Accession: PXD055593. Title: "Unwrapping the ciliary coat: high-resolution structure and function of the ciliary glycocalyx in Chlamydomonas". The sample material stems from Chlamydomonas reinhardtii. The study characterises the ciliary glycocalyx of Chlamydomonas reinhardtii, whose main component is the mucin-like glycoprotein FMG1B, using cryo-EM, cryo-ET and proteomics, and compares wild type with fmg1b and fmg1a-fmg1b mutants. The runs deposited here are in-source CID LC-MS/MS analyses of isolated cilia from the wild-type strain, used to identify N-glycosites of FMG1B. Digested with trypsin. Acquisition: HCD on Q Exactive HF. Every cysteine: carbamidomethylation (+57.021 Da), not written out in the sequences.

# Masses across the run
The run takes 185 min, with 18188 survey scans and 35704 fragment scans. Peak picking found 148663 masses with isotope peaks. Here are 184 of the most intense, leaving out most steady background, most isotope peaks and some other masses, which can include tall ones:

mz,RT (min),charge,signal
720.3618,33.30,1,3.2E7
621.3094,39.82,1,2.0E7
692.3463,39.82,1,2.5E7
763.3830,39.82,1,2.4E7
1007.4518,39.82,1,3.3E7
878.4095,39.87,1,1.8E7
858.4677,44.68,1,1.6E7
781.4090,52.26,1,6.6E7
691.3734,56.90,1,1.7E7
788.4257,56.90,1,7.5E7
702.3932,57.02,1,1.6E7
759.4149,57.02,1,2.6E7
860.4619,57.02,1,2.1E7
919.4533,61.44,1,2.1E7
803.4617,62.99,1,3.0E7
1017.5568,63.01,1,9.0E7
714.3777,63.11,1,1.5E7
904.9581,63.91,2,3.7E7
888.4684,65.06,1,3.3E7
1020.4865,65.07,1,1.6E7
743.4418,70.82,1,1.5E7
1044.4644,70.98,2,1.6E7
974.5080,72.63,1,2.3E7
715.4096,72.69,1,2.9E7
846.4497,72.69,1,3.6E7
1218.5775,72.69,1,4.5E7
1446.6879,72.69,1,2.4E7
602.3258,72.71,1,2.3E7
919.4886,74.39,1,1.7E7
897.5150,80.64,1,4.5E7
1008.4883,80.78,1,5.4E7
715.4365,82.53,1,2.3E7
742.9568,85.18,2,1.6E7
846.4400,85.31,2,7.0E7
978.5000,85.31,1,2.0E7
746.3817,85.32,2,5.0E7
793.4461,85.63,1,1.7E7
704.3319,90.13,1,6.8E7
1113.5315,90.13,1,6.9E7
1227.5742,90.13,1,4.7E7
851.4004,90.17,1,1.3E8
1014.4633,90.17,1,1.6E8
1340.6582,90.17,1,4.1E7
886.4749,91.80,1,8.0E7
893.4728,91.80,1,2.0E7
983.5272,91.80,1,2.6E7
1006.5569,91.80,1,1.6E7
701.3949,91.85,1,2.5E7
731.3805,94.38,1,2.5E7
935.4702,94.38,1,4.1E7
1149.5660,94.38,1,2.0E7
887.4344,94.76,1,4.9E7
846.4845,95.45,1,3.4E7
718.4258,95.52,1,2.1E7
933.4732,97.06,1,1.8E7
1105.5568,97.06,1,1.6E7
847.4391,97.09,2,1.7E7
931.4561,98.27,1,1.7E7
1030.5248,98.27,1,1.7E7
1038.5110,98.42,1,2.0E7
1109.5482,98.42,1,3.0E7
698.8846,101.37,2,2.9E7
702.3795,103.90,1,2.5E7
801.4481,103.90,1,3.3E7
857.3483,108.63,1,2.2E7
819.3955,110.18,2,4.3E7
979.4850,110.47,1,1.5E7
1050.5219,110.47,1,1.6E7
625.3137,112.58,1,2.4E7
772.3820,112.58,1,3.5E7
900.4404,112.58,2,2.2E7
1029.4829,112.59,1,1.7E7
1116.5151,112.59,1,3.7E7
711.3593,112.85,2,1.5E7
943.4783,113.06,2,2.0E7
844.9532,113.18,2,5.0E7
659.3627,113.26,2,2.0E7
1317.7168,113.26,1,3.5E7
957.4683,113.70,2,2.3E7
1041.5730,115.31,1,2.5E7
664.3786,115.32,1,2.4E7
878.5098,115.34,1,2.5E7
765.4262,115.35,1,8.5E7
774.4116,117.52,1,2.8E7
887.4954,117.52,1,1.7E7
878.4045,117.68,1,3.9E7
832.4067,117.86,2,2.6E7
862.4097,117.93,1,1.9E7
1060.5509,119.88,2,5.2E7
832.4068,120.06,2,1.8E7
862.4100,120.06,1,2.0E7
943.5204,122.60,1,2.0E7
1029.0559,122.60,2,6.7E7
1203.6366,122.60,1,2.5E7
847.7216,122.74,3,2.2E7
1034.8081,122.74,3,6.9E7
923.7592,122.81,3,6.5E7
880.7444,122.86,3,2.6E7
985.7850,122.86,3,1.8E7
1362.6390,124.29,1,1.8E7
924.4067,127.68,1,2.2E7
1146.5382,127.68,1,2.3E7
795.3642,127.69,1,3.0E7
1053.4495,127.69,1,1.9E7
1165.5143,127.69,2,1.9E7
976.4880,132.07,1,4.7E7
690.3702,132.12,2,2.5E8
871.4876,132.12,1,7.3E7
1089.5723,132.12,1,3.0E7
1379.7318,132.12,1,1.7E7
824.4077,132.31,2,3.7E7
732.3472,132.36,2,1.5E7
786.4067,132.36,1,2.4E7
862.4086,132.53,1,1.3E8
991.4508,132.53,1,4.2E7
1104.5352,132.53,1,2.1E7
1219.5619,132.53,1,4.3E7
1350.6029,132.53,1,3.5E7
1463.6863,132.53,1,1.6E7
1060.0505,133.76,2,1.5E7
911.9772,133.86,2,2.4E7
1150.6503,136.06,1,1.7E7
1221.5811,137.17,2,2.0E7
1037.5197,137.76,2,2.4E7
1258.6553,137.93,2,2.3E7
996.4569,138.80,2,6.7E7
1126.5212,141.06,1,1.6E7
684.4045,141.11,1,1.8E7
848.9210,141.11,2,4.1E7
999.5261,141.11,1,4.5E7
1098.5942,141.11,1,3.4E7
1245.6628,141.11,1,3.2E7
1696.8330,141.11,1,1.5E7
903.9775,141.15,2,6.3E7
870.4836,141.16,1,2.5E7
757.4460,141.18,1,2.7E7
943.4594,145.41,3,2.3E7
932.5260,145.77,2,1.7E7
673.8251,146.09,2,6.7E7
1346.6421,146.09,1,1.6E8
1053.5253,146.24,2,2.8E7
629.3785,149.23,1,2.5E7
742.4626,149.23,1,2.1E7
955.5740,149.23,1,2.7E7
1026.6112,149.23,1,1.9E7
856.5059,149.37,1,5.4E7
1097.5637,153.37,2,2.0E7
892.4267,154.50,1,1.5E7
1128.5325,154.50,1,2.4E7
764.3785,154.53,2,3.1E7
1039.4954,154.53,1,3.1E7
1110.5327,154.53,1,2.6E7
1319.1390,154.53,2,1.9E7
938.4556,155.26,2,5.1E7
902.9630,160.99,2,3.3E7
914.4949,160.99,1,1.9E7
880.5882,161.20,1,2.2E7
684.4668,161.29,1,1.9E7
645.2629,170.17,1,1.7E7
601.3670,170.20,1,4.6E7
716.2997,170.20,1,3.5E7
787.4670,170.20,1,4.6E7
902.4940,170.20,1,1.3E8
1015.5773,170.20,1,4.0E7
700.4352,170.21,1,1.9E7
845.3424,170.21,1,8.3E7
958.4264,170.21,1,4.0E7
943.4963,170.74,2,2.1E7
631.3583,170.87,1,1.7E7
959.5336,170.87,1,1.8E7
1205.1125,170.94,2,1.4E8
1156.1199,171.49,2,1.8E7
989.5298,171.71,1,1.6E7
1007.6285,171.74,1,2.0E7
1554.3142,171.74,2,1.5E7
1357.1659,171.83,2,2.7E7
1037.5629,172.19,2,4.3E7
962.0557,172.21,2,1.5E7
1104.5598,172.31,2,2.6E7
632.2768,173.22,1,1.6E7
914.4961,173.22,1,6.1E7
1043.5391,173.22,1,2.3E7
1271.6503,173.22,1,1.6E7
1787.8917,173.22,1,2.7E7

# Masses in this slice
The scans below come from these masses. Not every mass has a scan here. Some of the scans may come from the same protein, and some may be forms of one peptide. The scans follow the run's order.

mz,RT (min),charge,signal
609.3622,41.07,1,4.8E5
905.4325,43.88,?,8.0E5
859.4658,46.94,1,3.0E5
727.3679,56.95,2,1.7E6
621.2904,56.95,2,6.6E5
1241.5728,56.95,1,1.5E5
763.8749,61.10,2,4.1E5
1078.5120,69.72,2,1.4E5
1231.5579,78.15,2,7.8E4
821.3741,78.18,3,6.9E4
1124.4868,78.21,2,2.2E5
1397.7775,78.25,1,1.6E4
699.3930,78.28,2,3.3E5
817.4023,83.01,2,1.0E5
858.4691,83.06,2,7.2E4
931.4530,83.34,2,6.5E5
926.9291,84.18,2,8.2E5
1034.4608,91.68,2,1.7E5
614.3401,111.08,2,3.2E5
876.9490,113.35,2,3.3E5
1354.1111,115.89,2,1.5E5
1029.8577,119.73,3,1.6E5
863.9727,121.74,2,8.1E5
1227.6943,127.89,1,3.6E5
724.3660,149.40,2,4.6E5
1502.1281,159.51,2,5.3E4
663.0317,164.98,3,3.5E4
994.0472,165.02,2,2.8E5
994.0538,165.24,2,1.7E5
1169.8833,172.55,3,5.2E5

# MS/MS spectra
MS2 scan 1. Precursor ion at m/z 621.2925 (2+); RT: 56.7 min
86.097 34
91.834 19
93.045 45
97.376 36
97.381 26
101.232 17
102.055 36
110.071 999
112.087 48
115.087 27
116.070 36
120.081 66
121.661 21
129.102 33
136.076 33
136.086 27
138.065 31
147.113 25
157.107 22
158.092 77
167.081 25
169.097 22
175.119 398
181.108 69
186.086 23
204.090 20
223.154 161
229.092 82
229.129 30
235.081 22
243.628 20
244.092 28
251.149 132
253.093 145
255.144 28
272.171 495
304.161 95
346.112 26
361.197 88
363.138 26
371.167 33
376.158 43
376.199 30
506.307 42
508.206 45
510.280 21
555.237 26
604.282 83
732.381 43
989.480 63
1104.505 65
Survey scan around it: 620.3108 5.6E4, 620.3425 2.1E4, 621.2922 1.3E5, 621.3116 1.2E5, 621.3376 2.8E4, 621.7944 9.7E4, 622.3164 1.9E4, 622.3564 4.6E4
Ion assignments: 86.10 (immonium L/I) | 102.06 (immonium E) | 110.07 (immonium H) | 112.09 (immonium R-NH3) | 157.11 (y(1)-H2O) | 158.09 (y(1)-NH3) | 175.12 (y(1)) | 235.08 (b(2)-H2O) | 244.09 (int(DQ)) | 253.09 (b(2)) | 304.16 (y(2)) | 363.14 (b(3)-H2O) | 732.38 (y(6)) | 989.48 (y(8)) | 1104.51 (y(9))
Candidate sequences:
  HDQELSVEER	secure
Source protein: 14-3-3-like protein (P52908)

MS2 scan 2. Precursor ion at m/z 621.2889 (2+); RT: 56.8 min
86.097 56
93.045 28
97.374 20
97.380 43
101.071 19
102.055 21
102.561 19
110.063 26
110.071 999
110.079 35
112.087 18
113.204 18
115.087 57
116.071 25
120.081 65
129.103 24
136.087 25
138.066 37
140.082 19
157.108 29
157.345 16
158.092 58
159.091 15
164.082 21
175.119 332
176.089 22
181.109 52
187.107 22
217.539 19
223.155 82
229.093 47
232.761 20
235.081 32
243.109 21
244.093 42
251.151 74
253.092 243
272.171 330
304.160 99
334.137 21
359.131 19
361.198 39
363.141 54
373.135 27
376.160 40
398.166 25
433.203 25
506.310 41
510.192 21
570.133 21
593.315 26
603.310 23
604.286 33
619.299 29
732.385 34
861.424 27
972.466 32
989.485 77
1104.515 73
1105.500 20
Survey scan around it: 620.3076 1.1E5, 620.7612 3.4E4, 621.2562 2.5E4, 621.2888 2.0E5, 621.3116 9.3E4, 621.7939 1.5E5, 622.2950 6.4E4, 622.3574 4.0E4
The same precursor as scan 1 and at about the same time. The peaks in common include scan 1's b(2), y(1), y(2), y(6), y(8) and y(9).
Ion assignments: 86.10 (immonium L/I) | 101.07 (immonium Q) | 102.06 (immonium E) | 110.07 (immonium H) | 112.09 (immonium R-NH3) | 157.11 (y(1)-H2O) | 158.09 (y(1)-NH3) | 175.12 (y(1)) | 187.11 (int(SV)) | 235.08 (b(2)-H2O) | 244.09 (int(DQ)) | 253.09 (b(2)) | 304.16 (y(2)) | 363.14 (b(3)-H2O) | 373.14 (int(DQE)) | 433.20 (y(3)) | 510.19 (b(4)) | 619.30 (y(5)) | 732.39 (y(6)) | 861.42 (y(7)) | 972.47 (y(8)-NH3) | 989.49 (y(8)) | 1104.52 (y(9))
Candidate sequences:
  HDQELSVEER	secure
Source protein: 14-3-3-like protein (P52908)

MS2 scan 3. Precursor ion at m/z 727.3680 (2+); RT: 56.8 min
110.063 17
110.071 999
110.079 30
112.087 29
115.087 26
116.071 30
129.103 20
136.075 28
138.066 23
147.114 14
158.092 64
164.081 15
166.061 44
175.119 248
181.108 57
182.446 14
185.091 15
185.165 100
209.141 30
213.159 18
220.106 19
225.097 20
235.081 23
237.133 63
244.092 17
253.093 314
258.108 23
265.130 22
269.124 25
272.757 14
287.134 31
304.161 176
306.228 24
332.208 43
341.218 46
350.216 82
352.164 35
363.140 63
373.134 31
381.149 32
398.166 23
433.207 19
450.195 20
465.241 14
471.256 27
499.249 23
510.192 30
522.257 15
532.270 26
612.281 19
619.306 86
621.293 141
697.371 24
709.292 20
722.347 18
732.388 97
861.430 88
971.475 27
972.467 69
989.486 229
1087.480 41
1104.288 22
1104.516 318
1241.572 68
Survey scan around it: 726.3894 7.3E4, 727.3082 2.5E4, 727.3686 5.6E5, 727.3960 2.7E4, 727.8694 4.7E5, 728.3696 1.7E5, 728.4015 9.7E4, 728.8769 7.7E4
Compared with scan 1, the neutral mass is about 212.15 Da heavier. The two peak together, so the shorter may have broken off the longer in the ion source. Shared peaks include scan 1's y(1), y(2), y(6), y(8) and y(9). Shifted by that mass: scan 1's b(2) to 465.24 (b(4) here).
Ion assignments: 110.07 (immonium H) | 112.09 (immonium R-NH3) | 158.09 (y(1)-NH3) | 175.12 (y(1)) | 185.17 (a(2)) | 209.14 (int(VH-CO)) | 213.16 (b(2)) | 225.10 (int(HD-CO)) | 237.13 (int(VH)) | 244.09 (int(DQ)) | 253.09 (int(HD)) | 258.11 (int(QE)) | 287.13 (y(2)-NH3) | 304.16 (y(2)) | 332.21 (b(3)-H2O) | 350.22 (b(3)) | 352.16 (int(VHD)) | 373.13 (int(DQE)) | 381.15 (int(HDQ)) | 433.21 (y(3)) | 465.24 (b(4)) | 510.19 (int(HDQE)) | 532.27 (y(4)) | 612.28 (y(10)-H2O++) | 619.31 (y(5)) | 621.29 (y(10)++) | 722.35 (b(6)) | 732.39 (y(6)) | 861.43 (y(7)) | 971.48 (y(8)-H2O) | 972.47 (y(8)-NH3) | 989.49 (y(8)) | 1087.48 (y(9)-NH3) | 1104.52 (y(9)) | 1241.57 (y(10))
Candidate sequences:
  LVHDQELSVEER	secure
Source protein: 14-3-3-like protein (P52908)

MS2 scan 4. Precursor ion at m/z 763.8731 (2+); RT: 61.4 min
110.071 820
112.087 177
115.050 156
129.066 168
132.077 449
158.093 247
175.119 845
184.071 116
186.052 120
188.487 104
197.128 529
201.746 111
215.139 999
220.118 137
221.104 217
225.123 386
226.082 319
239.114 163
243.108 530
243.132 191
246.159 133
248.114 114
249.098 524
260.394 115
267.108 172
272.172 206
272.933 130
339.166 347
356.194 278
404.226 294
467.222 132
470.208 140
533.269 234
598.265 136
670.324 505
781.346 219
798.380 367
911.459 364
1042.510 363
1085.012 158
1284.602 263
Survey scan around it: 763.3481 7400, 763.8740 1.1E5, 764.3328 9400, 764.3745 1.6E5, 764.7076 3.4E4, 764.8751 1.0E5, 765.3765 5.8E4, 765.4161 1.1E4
Ion assignments: 110.07 (immonium H) | 112.09 (immonium R-NH3) | 158.09 (y(1)-NH3) | 175.12 (y(1)) | 215.14 (a(2)) | 225.12 (b(2)-H2O) | 239.11 (int(HE-CO)) | 243.11 (int(NQ)) | 243.13 (b(2)) | 249.10 (int(HE-H2O)) | 267.11 (int(HE)) | 339.17 (b(3)-H2O) | 356.19 (int(INQ)) | 404.23 (y(3)) | 467.22 (b(4)-H2O) | 533.27 (y(4)) | 598.27 (b(5)-H2O) | 670.32 (y(5)) | 781.35 (y(6)-NH3) | 798.38 (y(6)) | 911.46 (y(7)) | 1042.51 (y(8)) | 1284.60 (y(10))
Candidate sequences:
  EINQMLQHETQR	secure
Source protein: Flagellar associated protein (CHLRE_03g171900v5, A0A2K3DX53)

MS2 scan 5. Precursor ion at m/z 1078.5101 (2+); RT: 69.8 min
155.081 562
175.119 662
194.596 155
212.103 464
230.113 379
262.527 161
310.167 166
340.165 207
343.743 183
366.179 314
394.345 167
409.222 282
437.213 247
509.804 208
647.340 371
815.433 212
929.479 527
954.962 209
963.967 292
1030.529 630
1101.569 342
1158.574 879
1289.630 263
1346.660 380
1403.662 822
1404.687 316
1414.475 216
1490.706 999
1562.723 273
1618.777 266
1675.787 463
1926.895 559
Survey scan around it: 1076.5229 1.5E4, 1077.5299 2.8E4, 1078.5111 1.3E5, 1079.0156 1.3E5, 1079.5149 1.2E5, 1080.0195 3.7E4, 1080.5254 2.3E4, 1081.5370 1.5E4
Ion assignments: 155.08 (int(PG)) | 175.12 (y(1)) | 212.10 (b(2)-H2O) | 230.11 (b(2)) | 366.18 (b(4)-H2O) | 437.21 (int(PGPGGA)) | 647.34 (y(7)) | 815.43 (y(9)) | 929.48 (y(11)) | 954.96 (y(24)-H2O++) | 963.97 (y(24)++) | 1030.53 (y(12)) | 1101.57 (y(13)) | 1158.57 (y(14)) | 1289.63 (y(15)) | 1346.66 (y(16)) | 1403.66 (y(17)) | 1490.71 (y(18)) | 1618.78 (y(20)) | 1675.79 (y(21)) | 1926.90 (y(24))
Candidate sequences:
  TQPGPGGASGGMGATGGPASAGGSLR	secure
Source protein: Spermatogenesis-associated protein 17 (CHLRE_11g482300v5, A0A2K3D8V0)

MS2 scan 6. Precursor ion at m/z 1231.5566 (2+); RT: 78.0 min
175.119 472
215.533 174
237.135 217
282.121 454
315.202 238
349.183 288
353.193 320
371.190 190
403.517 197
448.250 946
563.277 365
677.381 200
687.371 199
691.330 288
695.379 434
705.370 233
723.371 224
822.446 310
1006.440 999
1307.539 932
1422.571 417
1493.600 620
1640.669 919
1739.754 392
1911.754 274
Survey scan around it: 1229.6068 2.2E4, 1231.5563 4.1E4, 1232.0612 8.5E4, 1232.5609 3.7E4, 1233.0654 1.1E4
Ion assignments: 175.12 (y(1)) | 237.14 (int(HV)) | 282.12 (int(GSH)) | 349.18 (y(3)) | 448.25 (y(4)) | 563.28 (y(5)) | 691.33 (y(6)) | 695.38 (a(8)) | 705.37 (b(8)-H2O) | 723.37 (b(8)) | 822.45 (b(9)) | 1006.44 (y(9)) | 1307.54 (y(12)) | 1422.57 (y(13)) | 1493.60 (y(14)) | 1640.67 (y(15)) | 1739.75 (y(16))
Candidate sequences:
  LTGAVGSHVFADGEDGEEQDVSSR	probable
Source protein: Uncharacterized protein (CHLRE_09g389150v5, A0A2K3DDM6)

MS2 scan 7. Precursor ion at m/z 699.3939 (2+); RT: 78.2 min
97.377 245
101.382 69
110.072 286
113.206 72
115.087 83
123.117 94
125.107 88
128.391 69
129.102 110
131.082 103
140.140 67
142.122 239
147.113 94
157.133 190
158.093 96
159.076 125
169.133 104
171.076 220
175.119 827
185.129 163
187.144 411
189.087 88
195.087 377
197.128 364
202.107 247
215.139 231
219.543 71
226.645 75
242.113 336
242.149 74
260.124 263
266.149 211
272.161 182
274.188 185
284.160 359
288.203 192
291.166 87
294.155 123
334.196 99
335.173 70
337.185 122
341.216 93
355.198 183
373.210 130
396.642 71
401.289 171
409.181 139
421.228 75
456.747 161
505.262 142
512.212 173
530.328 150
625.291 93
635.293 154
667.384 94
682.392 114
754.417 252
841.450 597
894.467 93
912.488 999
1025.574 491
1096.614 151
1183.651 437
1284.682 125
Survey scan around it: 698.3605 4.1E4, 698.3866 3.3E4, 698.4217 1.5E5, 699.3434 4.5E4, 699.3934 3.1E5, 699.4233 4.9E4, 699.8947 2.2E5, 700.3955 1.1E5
Ion assignments: 110.07 (immonium H) | 131.08 (int(SA-CO)) | 157.13 (int(AL-CO)) | 158.09 (y(1)-NH3) | 159.08 (int(SA)) | 171.08 (int(TS-H2O)) | 175.12 (y(1)) | 185.13 (int(AL)) | 187.14 (a(2)) | 189.09 (int(TS)) | 197.13 (b(2)-H2O) | 215.14 (b(2)) | 242.11 (int(TSA-H2O)) | 260.12 (int(TSA)) | 272.16 (int(SAL)) | 284.16 (b(3)-H2O) | 288.20 (y(2)) | 355.20 (b(4)-H2O) | 373.21 (b(4)) | 401.29 (y(3)) | 421.23 (y(7)++) | 456.75 (y(8)++) | 530.33 (y(4)) | 667.38 (y(5)) | 754.42 (y(6)) | 841.45 (y(7)) | 894.47 (y(8)-H2O) | 912.49 (y(8)) | 1025.57 (y(9)) | 1096.61 (y(10)) | 1183.65 (y(11)) | 1284.68 (y(12))
Candidate sequences:
  ITSALASSHEILR	secure
Source protein: Flagellar associated protein (CHLRE_03g171900v5, A0A2K3DX53)

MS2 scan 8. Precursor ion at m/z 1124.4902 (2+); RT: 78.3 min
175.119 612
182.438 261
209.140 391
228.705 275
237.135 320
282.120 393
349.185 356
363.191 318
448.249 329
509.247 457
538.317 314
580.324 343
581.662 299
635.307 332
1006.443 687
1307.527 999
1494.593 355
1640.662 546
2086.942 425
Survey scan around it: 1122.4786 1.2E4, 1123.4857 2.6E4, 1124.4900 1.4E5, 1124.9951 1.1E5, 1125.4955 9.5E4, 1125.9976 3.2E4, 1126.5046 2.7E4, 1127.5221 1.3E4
Relative to scan 6, this peptide measures about 214.13 Da lighter. Recurring here: that scan's y(1), y(3), y(4), y(9), y(12) and y(15). Moved by the same mass: scan 6's b(8) to 509.25 (b(6) here).
Ion assignments: 175.12 (y(1)) | 209.14 (int(HV-CO)) | 237.14 (int(HV)) | 282.12 (int(GSH)) | 349.19 (y(3)) | 448.25 (y(4)) | 509.25 (b(6)) | 1006.44 (y(9)) | 1307.53 (y(12)) | 1640.66 (y(15))
Candidate sequences:
  GAVGSHVFADGEDGEEQDVSSR	probable
Source protein: Uncharacterized protein (CHLRE_09g389150v5, A0A2K3DDM6)

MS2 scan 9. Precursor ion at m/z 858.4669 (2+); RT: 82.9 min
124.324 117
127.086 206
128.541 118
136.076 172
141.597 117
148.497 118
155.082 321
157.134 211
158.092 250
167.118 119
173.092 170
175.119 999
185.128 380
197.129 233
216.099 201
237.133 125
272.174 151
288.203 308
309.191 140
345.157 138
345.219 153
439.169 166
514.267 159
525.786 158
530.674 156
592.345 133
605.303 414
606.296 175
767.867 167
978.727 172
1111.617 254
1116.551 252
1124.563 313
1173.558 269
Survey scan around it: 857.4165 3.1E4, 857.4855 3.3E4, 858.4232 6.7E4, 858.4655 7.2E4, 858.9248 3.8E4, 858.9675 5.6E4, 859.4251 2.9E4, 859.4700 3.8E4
Ion assignments: 127.09 (int(GP-CO)) | 155.08 (int(GP)) | 157.13 (a(2)) | 158.09 (y(1)-NH3) | 167.12 (b(2)-H2O) | 175.12 (y(1)) | 185.13 (b(2)) | 216.10 (int(SQ)) | 514.27 (y(9)++) | 592.35 (b(6)) | 605.30 (y(5)) | 1111.62 (b(11)) | 1124.56 (y(10))
Candidate sequences:
  ALGPPRPPPLDSQTNR	probable
Source protein: Spermatogenesis-associated protein 17 (CHLRE_11g482300v5, A0A2K3D8V0)

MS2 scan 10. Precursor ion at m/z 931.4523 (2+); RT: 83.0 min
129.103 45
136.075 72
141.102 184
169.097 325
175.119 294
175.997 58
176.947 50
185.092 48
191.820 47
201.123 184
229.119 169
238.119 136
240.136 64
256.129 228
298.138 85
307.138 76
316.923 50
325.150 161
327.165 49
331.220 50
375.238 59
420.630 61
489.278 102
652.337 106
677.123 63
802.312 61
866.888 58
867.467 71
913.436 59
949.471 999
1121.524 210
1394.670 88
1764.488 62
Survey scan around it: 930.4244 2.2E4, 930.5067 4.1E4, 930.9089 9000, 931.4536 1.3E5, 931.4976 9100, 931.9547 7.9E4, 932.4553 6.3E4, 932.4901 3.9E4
Ion assignments: 136.08 (immonium Y) | 141.10 (int(AP-CO)) | 169.10 (int(AP)) | 175.12 (y(1)) | 201.12 (a(2)) | 229.12 (b(2)) | 238.12 (int(PAS-H2O)) | 240.14 (int(APA)) | 256.13 (int(PAS)) | 298.14 (int(EAP)) | 327.17 (int(APAS)) | 489.28 (y(5)) | 652.34 (y(6)) | 913.44 (b(10)) | 949.47 (y(9)) | 1121.52 (y(11)) | 1394.67 (y(14))
Candidate sequences:
  VEAPASSVGDPAEYGTGVR	probable
Source protein: Uncharacterized protein (CHLRE_09g389150v5, A0A2K3DDM6)

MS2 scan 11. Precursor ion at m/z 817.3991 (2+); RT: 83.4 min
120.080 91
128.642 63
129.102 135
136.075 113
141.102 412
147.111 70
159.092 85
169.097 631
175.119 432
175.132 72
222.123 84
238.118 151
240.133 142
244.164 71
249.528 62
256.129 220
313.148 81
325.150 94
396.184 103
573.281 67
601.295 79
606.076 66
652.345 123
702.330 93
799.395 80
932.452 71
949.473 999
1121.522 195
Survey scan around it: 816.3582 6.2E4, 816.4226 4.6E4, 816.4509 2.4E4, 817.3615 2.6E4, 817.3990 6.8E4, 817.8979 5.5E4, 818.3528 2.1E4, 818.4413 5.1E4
Against scan 10, the neutral mass is about 228.11 Da lighter. Shared peaks include scan 10's y(1), y(6), y(9) and y(11).
Ion assignments: 136.08 (immonium Y) | 141.10 (a(2)) | 169.10 (b(2)) | 175.12 (y(1)) | 222.12 (b(3)-H2O) | 238.12 (int(PAS-H2O)) | 240.13 (b(3)) | 256.13 (int(PAS)) | 396.18 (b(5)-H2O) | 652.35 (y(6)) | 932.45 (y(9)-NH3) | 949.47 (y(9)) | 1121.52 (y(11))
Candidate sequences:
  APASSVGDPAEYGTGVR	probable
Source protein: Uncharacterized protein (CHLRE_09g389150v5, A0A2K3DDM6)

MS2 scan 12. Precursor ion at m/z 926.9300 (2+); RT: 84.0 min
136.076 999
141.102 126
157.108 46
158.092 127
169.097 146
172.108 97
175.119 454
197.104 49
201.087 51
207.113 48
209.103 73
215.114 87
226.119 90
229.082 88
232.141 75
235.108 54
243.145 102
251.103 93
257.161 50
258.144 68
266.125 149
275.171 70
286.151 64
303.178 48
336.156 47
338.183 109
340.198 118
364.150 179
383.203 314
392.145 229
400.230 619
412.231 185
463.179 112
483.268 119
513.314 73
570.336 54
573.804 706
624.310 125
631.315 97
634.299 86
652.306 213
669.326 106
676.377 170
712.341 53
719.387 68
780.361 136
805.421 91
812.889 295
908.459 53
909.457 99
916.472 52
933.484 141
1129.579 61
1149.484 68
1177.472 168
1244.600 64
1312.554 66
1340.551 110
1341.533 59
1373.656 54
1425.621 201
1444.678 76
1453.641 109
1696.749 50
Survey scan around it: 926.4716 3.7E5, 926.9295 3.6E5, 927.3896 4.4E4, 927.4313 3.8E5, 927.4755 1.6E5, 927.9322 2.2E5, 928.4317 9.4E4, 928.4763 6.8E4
Ion assignments: 136.08 (immonium Y) | 141.10 (int(PA-CO)) | 157.11 (y(1)-H2O) | 158.09 (y(1)-NH3) | 169.10 (int(PA)) | 175.12 (y(1)) | 201.09 (a(2)) | 207.11 (int(YA-CO)) | 215.11 (y(2)-NH3) | 226.12 (int(PAG)) | 229.08 (b(2)) | 232.14 (y(2)) | 235.11 (int(YA)) | 286.15 (y(3)-NH3) | 303.18 (y(3)) | 364.15 (a(3)) | 383.20 (y(4)-NH3) | 392.15 (b(3)) | 400.23 (y(4)) | 463.18 (b(4)) | 513.31 (y(5)) | 573.80 (y(10)++) | 631.32 (y(11)++) | 676.38 (y(6)) | 805.42 (y(7)) | 812.89 (y(14)++) | 933.48 (y(8)) | 1129.58 (y(10)-NH3) | 1149.48 (a(10)) | 1177.47 (b(10)) | 1244.60 (y(11)-NH3) | 1444.68 (y(13)-NH3)
Candidate sequences:
  [Acetyl]-ADYAEDGRQEYIPAGR	secure
Source protein: Uncharacterized protein (CHLRE_09g389150v5, A0A2K3DDM6)

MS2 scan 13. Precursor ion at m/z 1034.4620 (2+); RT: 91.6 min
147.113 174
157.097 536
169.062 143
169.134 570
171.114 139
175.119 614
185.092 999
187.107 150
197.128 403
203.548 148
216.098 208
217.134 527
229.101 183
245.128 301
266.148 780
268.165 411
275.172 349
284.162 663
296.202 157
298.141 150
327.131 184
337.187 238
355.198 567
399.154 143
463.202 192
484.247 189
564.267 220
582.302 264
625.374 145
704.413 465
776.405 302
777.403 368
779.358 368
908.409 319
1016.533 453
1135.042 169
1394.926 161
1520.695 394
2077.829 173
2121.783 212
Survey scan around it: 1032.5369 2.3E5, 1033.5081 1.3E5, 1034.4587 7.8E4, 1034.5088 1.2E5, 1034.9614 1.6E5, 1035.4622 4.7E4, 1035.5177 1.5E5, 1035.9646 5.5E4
Ion assignments: 147.11 (y(1)) | 157.10 (a(2)) | 169.13 (int(PV-CO)) | 171.11 (int(VA)) | 185.09 (b(2)) | 197.13 (int(PV)) | 216.10 (int(SQ)) | 217.13 (int(PF-CO)) | 245.13 (int(PF)) | 266.15 (b(3)-H2O) | 268.17 (int(PVA)) | 275.17 (y(3)) | 284.16 (b(3)) | 298.14 (int(AEP)) | 337.19 (b(4)-H2O) | 355.20 (b(4)) | 463.20 (int(PFAM[Oxidation])) | 484.25 (b(5)) | 564.27 (y(6)) | 779.36 (y(8)) | 908.41 (y(9)) | 1520.70 (y(15)-CH4SO)
Candidate sequences:
  SPVAEPFAM[Oxidation]DVESQSSDGAK	probable
Source protein: GPR1/FUN34/yaaH family protein (CHLRE_17g700750v5, A8IQG4)

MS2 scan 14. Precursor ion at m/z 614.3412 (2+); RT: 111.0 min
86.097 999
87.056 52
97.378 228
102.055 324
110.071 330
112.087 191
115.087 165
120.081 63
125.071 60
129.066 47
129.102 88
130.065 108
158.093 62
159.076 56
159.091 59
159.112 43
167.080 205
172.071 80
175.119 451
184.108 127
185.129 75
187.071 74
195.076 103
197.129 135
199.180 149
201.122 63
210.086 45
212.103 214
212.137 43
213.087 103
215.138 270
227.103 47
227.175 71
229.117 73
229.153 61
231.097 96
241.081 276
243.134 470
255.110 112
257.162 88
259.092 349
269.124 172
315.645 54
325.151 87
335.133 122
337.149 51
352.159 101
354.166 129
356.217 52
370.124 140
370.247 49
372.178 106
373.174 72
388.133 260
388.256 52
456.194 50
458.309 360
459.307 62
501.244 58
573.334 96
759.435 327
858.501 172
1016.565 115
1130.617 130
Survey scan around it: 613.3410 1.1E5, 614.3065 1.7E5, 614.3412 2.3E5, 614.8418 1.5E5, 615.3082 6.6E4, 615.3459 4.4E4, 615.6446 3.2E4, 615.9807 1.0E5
Ion assignments: 86.10 (immonium L/I) | 87.06 (immonium N) | 112.09 (immonium R-NH3) | 158.09 (y(1)-NH3) | 175.12 (y(1)) | 184.11 (a(2)) | 195.08 (b(2)-NH3) | 212.10 (b(2)) | 257.16 (y(2)-NH3) | 269.12 (b(3)) | 352.16 (b(4)-H2O) | 370.25 (y(3)-NH3) | 373.17 (int(SVDA)) | 458.31 (y(4)) | 573.33 (y(5)) | 759.44 (y(7)) | 858.50 (y(8)) | 1016.57 (y(10)) | 1130.62 (y(11))
Candidate sequences:
  PNGTVSVDALVR	secure
Source protein: Flagellar associated protein (CHLRE_03g171900v5, A0A2K3DX53)

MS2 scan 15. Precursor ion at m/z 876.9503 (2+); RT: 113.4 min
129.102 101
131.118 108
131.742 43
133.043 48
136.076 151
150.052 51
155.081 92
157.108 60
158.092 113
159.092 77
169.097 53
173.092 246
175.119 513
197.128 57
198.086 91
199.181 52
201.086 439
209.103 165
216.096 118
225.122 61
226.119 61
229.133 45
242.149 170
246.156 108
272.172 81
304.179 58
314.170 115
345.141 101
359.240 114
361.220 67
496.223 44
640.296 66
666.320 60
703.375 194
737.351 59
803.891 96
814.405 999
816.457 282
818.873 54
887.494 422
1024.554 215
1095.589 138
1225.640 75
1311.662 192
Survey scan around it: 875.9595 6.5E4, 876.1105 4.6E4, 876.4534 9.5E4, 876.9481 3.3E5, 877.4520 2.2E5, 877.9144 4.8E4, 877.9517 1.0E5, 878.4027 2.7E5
Ion assignments: 157.11 (y(1)-H2O) | 158.09 (y(1)-NH3) | 173.09 (a(2)) | 175.12 (y(1)) | 198.09 (int(QS-H2O)) | 201.09 (b(2)) | 209.10 (int(AH)) | 216.10 (int(QS)) | 229.13 (y(2)-NH3) | 242.15 (int(LQ)) | 246.16 (y(2)) | 314.17 (b(3)) | 345.14 (int(QSE)) | 359.24 (y(3)) | 640.30 (b(6)-H2O) | 703.38 (y(6)) | 816.46 (y(7)) | 887.49 (y(8)) | 1024.55 (y(9)) | 1095.59 (y(10)) | 1311.66 (y(12))
Candidate sequences:
  AELQSEAHALSQELAR	secure
Source protein: Uncharacterized protein (CHLRE_09g389150v5, A0A2K3DDM6)

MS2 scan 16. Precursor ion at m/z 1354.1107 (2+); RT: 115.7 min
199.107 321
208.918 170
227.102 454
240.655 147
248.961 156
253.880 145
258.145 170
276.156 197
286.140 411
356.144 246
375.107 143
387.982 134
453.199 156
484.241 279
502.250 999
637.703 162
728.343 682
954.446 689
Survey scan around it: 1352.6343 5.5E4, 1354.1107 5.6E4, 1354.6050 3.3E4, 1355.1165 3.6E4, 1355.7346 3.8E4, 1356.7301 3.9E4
Ion assignments: 199.11 (int(EP-CO)) | 227.10 (int(EP)) | 258.15 (a(3)) | 276.16 (y(2)) | 286.14 (b(3)) | 356.14 (int(EEP)) | 453.20 (int(PEPE)) | 484.24 (y(4)-H2O) | 502.25 (y(4)) | 728.34 (y(6)) | 954.45 (y(8))
Candidate sequences:
  DLGLGAADDDEEPVAAVDPEPEPEEK	uncertain
Source protein: Uncharacterized protein (CHLRE_09g389150v5, A0A2K3DDM6), if the peptide is right

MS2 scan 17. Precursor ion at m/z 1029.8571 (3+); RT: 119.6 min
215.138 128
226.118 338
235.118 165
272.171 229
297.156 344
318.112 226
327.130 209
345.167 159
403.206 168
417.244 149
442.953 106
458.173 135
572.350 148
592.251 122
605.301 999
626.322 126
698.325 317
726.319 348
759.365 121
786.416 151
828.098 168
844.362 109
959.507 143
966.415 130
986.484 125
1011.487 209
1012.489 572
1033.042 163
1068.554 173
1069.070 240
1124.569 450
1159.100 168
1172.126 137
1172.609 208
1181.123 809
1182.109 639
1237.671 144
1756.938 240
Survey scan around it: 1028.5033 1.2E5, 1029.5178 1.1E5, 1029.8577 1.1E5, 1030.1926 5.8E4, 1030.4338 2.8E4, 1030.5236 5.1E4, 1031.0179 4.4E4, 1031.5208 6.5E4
Ion assignments: 297.16 (int(PQA)) | 318.11 (b(3)) | 605.30 (y(5)) | 698.33 (a(7)) | 726.32 (b(7)) | 959.51 (y(18)++) | 1033.04 (y(19)++) | 1068.55 (y(20)++) | 1124.57 (y(10)) | 1172.13 (y(22)-H2O++) | 1172.61 (y(22)-NH3++) | 1181.12 (y(22)++)
Candidate sequences:
  GEMLSAHPQAFTTALGPPRPPPLDSQTNR via the M+1 peak	probable
Source protein: Spermatogenesis-associated protein 17 (CHLRE_11g482300v5, A0A2K3D8V0)

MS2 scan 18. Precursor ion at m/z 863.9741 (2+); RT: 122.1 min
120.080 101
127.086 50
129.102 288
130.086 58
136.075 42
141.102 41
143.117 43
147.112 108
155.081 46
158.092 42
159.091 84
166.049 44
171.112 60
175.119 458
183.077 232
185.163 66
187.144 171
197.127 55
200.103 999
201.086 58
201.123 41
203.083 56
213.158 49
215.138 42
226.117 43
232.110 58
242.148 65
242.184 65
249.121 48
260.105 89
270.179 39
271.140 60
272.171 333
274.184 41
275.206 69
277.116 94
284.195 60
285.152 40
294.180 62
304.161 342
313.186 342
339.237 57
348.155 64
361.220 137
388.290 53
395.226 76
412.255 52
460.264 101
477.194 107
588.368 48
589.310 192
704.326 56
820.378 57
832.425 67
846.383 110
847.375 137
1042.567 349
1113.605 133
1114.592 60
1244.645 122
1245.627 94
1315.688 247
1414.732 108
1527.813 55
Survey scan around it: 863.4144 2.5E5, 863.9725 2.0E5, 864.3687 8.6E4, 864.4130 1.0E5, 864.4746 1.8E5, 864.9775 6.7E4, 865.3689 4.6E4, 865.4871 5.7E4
Ion assignments: 143.12 (int(VA-CO)) | 158.09 (y(1)-NH3) | 159.09 (immonium W) | 171.11 (int(VA)) | 175.12 (y(1)) | 183.08 (b(2)-NH3) | 185.16 (int(LV-CO)) | 200.10 (b(2)) | 203.08 (int(AM)) | 213.16 (int(LV)) | 242.15 (int(QL)) | 242.18 (int(IK)) | 274.18 (y(2)) | 284.20 (int(LVA)) | 313.19 (b(3)) | 339.24 (int(PIK)) | 395.23 (b(4)-NH3) | 412.26 (b(4)) | 460.26 (y(3)) | 589.31 (y(4)) | 704.33 (y(5)) | 832.43 (y(6)) | 1042.57 (y(8)) | 1113.61 (y(9)) | 1244.65 (y(10)) | 1315.69 (y(11)) | 1414.73 (y(12)) | 1527.81 (y(13))
Candidate sequences:
  AQLVAMAPIKDEWVR	secure
Source protein: GPR1/FUN34/yaaH family protein (CHLRE_17g700750v5, A8IQG4)

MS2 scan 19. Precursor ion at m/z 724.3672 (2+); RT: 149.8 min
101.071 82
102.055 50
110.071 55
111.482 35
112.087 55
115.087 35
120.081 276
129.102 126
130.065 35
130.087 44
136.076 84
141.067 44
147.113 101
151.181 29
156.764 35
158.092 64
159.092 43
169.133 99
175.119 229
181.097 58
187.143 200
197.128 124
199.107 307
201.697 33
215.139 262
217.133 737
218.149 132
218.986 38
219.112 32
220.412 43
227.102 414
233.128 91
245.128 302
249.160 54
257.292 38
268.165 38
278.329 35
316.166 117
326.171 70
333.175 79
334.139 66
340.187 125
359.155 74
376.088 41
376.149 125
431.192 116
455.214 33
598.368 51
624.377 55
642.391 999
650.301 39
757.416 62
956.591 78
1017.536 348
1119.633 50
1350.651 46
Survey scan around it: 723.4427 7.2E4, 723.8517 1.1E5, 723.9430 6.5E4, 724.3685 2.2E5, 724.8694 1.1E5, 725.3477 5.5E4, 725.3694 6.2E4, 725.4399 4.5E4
Ion assignments: 112.09 (immonium R-NH3) | 120.08 (immonium F) | 136.08 (immonium Y) | 158.09 (y(1)-NH3) | 175.12 (y(1)) | 181.10 (int(PT-H2O)) | 199.11 (int(PT)) | 217.13 (a(2)) | 219.11 (int(FA)) | 245.13 (b(2)) | 316.17 (b(3)) | 334.14 (int(FAD)) | 376.15 (int(DPY)) | 431.19 (b(4)) | 624.38 (y(6)-H2O) | 642.39 (y(6)) | 757.42 (y(7)) | 1017.54 (y(9))
Candidate sequences:
  PFADPYDPTVGLR	secure
Source protein: Spermatogenesis-associated protein 17 (CHLRE_11g482300v5, A0A2K3D8V0)

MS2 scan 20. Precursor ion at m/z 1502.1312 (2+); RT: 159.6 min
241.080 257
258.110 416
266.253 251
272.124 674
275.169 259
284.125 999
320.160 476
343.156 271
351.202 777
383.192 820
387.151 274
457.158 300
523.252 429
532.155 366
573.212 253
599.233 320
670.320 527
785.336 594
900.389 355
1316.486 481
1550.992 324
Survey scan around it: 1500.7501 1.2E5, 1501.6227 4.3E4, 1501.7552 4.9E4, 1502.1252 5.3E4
Ion assignments: 258.11 (int(DAA)) | 272.12 (int(AAE)) | 351.20 (y(3)) | 387.15 (int(EDAA)) | 523.25 (y(5)) | 573.21 (b(6)) | 670.32 (y(6)) | 785.34 (y(7)) | 900.39 (y(8)) | 1316.49 (y(12))
Candidate sequences:
  GEEDAAAEAAAEAAEVTVDADDDDFGDFGK via the M+2 peak	uncertain
Source protein: Uncharacterized protein (CHLRE_09g389150v5, A0A2K3DDM6), if the peptide is right

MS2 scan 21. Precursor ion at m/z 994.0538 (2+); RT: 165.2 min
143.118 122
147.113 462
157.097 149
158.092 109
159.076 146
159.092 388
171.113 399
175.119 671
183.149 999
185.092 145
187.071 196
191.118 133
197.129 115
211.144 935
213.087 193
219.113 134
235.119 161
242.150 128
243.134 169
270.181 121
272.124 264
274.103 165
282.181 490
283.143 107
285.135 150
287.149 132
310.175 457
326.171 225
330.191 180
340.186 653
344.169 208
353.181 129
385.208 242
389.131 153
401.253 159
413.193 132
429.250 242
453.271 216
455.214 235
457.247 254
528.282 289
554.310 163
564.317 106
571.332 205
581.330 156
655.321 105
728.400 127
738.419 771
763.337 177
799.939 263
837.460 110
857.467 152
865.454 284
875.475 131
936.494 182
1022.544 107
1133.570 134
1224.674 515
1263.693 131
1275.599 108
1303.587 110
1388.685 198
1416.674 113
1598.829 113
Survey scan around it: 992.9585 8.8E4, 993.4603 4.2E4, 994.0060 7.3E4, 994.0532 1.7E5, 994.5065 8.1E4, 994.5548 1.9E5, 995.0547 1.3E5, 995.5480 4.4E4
Ion assignments: 143.12 (a(2)) | 147.11 (y(1)) | 171.11 (b(2)) | 270.18 (b(3)) | 272.12 (int(GVD)) | 282.18 (int(PIA)) | 310.18 (y(2)) | 326.17 (int(DPL)) | 340.19 (int(PLE)) | 385.21 (b(4)) | 413.19 (int(QFH)) | 429.25 (int(PIAF)) | 453.27 (int(PLEL)) | 455.21 (int(DPLE)) | 457.25 (y(3)) | 528.28 (y(4)) | 581.33 (int(PLELQ)) | 728.40 (int(PLELQF)) | 738.42 (y(6)) | 875.48 (y(7)) | 1022.54 (y(8)) | 1133.57 (y(9)-NH3) | 1263.69 (y(10))
Candidate sequences:
  LGVDPLELQFHPIAFYK	probable
Source protein: Flagellar associated protein (CHLRE_03g171900v5, A0A2K3DX53)

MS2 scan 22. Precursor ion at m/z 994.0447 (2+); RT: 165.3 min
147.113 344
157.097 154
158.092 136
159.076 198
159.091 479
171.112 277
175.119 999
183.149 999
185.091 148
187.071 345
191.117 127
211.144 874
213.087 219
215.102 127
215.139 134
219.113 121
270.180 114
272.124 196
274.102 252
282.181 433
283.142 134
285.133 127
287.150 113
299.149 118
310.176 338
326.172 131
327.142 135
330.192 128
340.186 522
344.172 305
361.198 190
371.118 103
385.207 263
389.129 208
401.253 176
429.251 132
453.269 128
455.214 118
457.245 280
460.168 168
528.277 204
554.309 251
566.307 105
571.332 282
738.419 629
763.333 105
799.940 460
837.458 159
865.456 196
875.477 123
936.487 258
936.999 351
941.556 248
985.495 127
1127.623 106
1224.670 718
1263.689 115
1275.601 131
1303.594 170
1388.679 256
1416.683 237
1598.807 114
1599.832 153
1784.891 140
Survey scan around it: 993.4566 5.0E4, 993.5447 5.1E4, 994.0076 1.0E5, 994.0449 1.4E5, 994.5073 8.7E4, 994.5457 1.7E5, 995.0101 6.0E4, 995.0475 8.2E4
Same precursor as scan 21 and at about the same time. The peaks in common include scan 21's b(4), y(1), y(2), y(3), y(4), y(6), y(7) and y(10).
Ion assignments: 147.11 (y(1)) | 171.11 (b(2)) | 270.18 (b(3)) | 310.18 (y(2)) | 385.21 (b(4)) | 457.25 (y(3)) | 528.28 (y(4)) | 738.42 (y(6)) | 875.48 (y(7)) | 1263.69 (y(10))
Candidate sequences:
  LGVDPLELQFHPIAFYK	secure
Source protein: Flagellar associated protein (CHLRE_03g171900v5, A0A2K3DX53)

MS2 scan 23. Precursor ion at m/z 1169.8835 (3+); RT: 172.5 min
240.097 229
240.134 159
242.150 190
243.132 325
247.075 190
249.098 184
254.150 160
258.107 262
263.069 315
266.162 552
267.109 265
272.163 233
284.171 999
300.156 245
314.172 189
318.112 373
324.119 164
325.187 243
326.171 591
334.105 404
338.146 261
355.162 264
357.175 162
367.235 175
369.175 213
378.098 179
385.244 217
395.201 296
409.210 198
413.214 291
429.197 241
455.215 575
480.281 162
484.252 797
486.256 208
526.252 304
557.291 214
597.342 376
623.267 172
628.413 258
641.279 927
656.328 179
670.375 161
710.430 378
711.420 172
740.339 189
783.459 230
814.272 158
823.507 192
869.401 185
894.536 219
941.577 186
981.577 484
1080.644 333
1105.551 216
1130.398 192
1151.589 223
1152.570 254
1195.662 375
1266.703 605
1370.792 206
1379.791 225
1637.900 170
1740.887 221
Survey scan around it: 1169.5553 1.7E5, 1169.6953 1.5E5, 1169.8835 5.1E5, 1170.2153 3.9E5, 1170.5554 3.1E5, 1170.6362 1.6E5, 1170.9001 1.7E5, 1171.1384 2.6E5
Ion assignments: 254.15 (int(SAL-H2O)) | 266.16 (y(2)-H2O) | 272.16 (int(SAL)) | 284.17 (y(2)) | 300.16 (int(LAD)) | 314.17 (int(LEA)) | 318.11 (b(3)) | 326.17 (int(PDL)) | 338.15 (int(AEH)) | 357.18 (int(VEQ)) | 378.10 (int(DM[Oxidation]D)) | 385.24 (int(SALL)) | 395.20 (y(3)-H2O) | 413.21 (y(3)) | 429.20 (int(DLEA)) | 455.22 (int(PDLE)) | 484.25 (y(4)) | 526.25 (int(PDLEA)) | 597.34 (y(5)) | 641.28 (int(PDLEAD)) | 710.43 (y(6)) | 814.27 (b(7)) | 823.51 (y(7)) | 894.54 (y(8)) | 981.58 (y(9)) | 1080.64 (y(10)) | 1130.40 (b(10)) | 1195.66 (y(11)) | 1266.70 (y(12)) | 1379.79 (y(13))
Candidate sequences:
  AMDM[Oxidation]DSFMGQPDLEADVEQLADVSALLIAEHK via the M+2 peak	outside chance
  AM[Oxidation]DMDSFMGQPDLEADVEQLADVSALLIAEHK via the M+2 peak	outside chance
  AMDMDSFM[Oxidation]GQPDLEADVEQLADVSALLIAEHK via the M+2 peak	outside chance
Localization is not certain.
Source protein: Uncharacterized protein (CHLRE_09g389150v5, A0A2K3DDM6)

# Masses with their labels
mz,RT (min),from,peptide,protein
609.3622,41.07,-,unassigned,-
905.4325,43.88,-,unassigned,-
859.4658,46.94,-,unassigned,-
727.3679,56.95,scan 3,LVHDQELSVEER,14-3-3-like protein (P52908)
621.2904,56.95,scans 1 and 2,HDQELSVEER,14-3-3-like protein (P52908)
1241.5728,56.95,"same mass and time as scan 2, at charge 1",HDQELSVEER,14-3-3-like protein (P52908)
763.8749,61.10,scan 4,EINQMLQHETQR,Flagellar associated protein (A0A2K3DX53)
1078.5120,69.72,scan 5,TQPGPGGASGGMGATGGPASAGGSLR,Spermatogenesis-associated protein 17 (A0A2K3D8V0)
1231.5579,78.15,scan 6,LTGAVGSHVFADGEDGEEQDVSSR,Uncharacterized protein (A0A2K3DDM6)
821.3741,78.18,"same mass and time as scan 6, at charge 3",LTGAVGSHVFADGEDGEEQDVSSR,Uncharacterized protein (A0A2K3DDM6)
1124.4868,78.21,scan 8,GAVGSHVFADGEDGEEQDVSSR,Uncharacterized protein (A0A2K3DDM6)
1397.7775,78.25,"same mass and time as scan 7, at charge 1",ITSALASSHEILR,Flagellar associated protein (A0A2K3DX53)
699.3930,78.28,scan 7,ITSALASSHEILR,Flagellar associated protein (A0A2K3DX53)
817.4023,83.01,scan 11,APASSVGDPAEYGTGVR,Uncharacterized protein (A0A2K3DDM6)
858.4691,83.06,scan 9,ALGPPRPPPLDSQTNR,Spermatogenesis-associated protein 17 (A0A2K3D8V0)
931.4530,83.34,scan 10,VEAPASSVGDPAEYGTGVR,Uncharacterized protein (A0A2K3DDM6)
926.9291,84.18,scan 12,[Acetyl]-ADYAEDGRQEYIPAGR,Uncharacterized protein (A0A2K3DDM6)
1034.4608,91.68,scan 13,SPVAEPFAM[Oxidation]DVESQSSDGAK,GPR1/FUN34/yaaH family protein (A8IQG4)
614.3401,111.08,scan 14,PNGTVSVDALVR,Flagellar associated protein (A0A2K3DX53)
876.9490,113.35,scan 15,AELQSEAHALSQELAR,Uncharacterized protein (A0A2K3DDM6)
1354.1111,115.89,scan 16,DLGLGAADDDEEPVAAVDPEPEPEEK (uncertain),"Uncharacterized protein (A0A2K3DDM6), if the peptide is right"
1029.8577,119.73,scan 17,GEMLSAHPQAFTTALGPPRPPPLDSQTNR via the M+1 peak,Spermatogenesis-associated protein 17 (A0A2K3D8V0)
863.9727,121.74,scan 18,AQLVAMAPIKDEWVR,GPR1/FUN34/yaaH family protein (A8IQG4)
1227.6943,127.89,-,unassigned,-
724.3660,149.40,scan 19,PFADPYDPTVGLR,Spermatogenesis-associated protein 17 (A0A2K3D8V0)
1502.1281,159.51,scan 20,GEEDAAAEAAAEAAEVTVDADDDDFGDFGK via the M+2 peak (uncertain),"Uncharacterized protein (A0A2K3DDM6), if the peptide is right"
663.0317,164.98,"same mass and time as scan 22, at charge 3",LGVDPLELQFHPIAFYK,Flagellar associated protein (A0A2K3DX53)
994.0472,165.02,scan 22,LGVDPLELQFHPIAFYK,Flagellar associated protein (A0A2K3DX53)
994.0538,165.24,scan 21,LGVDPLELQFHPIAFYK,Flagellar associated protein (A0A2K3DX53)
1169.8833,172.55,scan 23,AMDM[Oxidation]DSFMGQPDLEADVEQLADVSALLIAEHK via the M+2 peak (site uncertain),Uncharacterized protein (A0A2K3DDM6)

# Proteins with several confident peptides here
- Scans 1, 2 and 3: 2 peptides of 14-3-3-like protein (P52908). These scans cover residues 34-45 of its 259 residues.
- Scans 4, 7, 14, 21 and 22: 4 peptides of Flagellar associated protein (CHLRE_03g171900v5, A0A2K3DX53). These scans cover residues 68-84, 171-182, 334-346 and 518-529 of its 535 residues.
- Scans 5, 9, 17 and 19: 4 peptides of Spermatogenesis-associated protein 17 (CHLRE_11g482300v5, A0A2K3D8V0). These scans cover residues 272-297, 348-376 and 380-392 of its 427 residues.
- Scans 6, 8, 10, 11, 12, 15 and 23: 7 peptides of Uncharacterized protein (CHLRE_09g389150v5, A0A2K3DDM6). These scans cover residues 2-17, 239-254, 463-494, 496-519 and 666-684 of its 1287 residues. Scans 16 and 20 may belong here too.
- Scans 13 and 18: 2 peptides of GPR1/FUN34/yaaH family protein (CHLRE_17g700750v5, A8IQG4). These scans cover residues 2-21 and 24-38 of its 223 residues.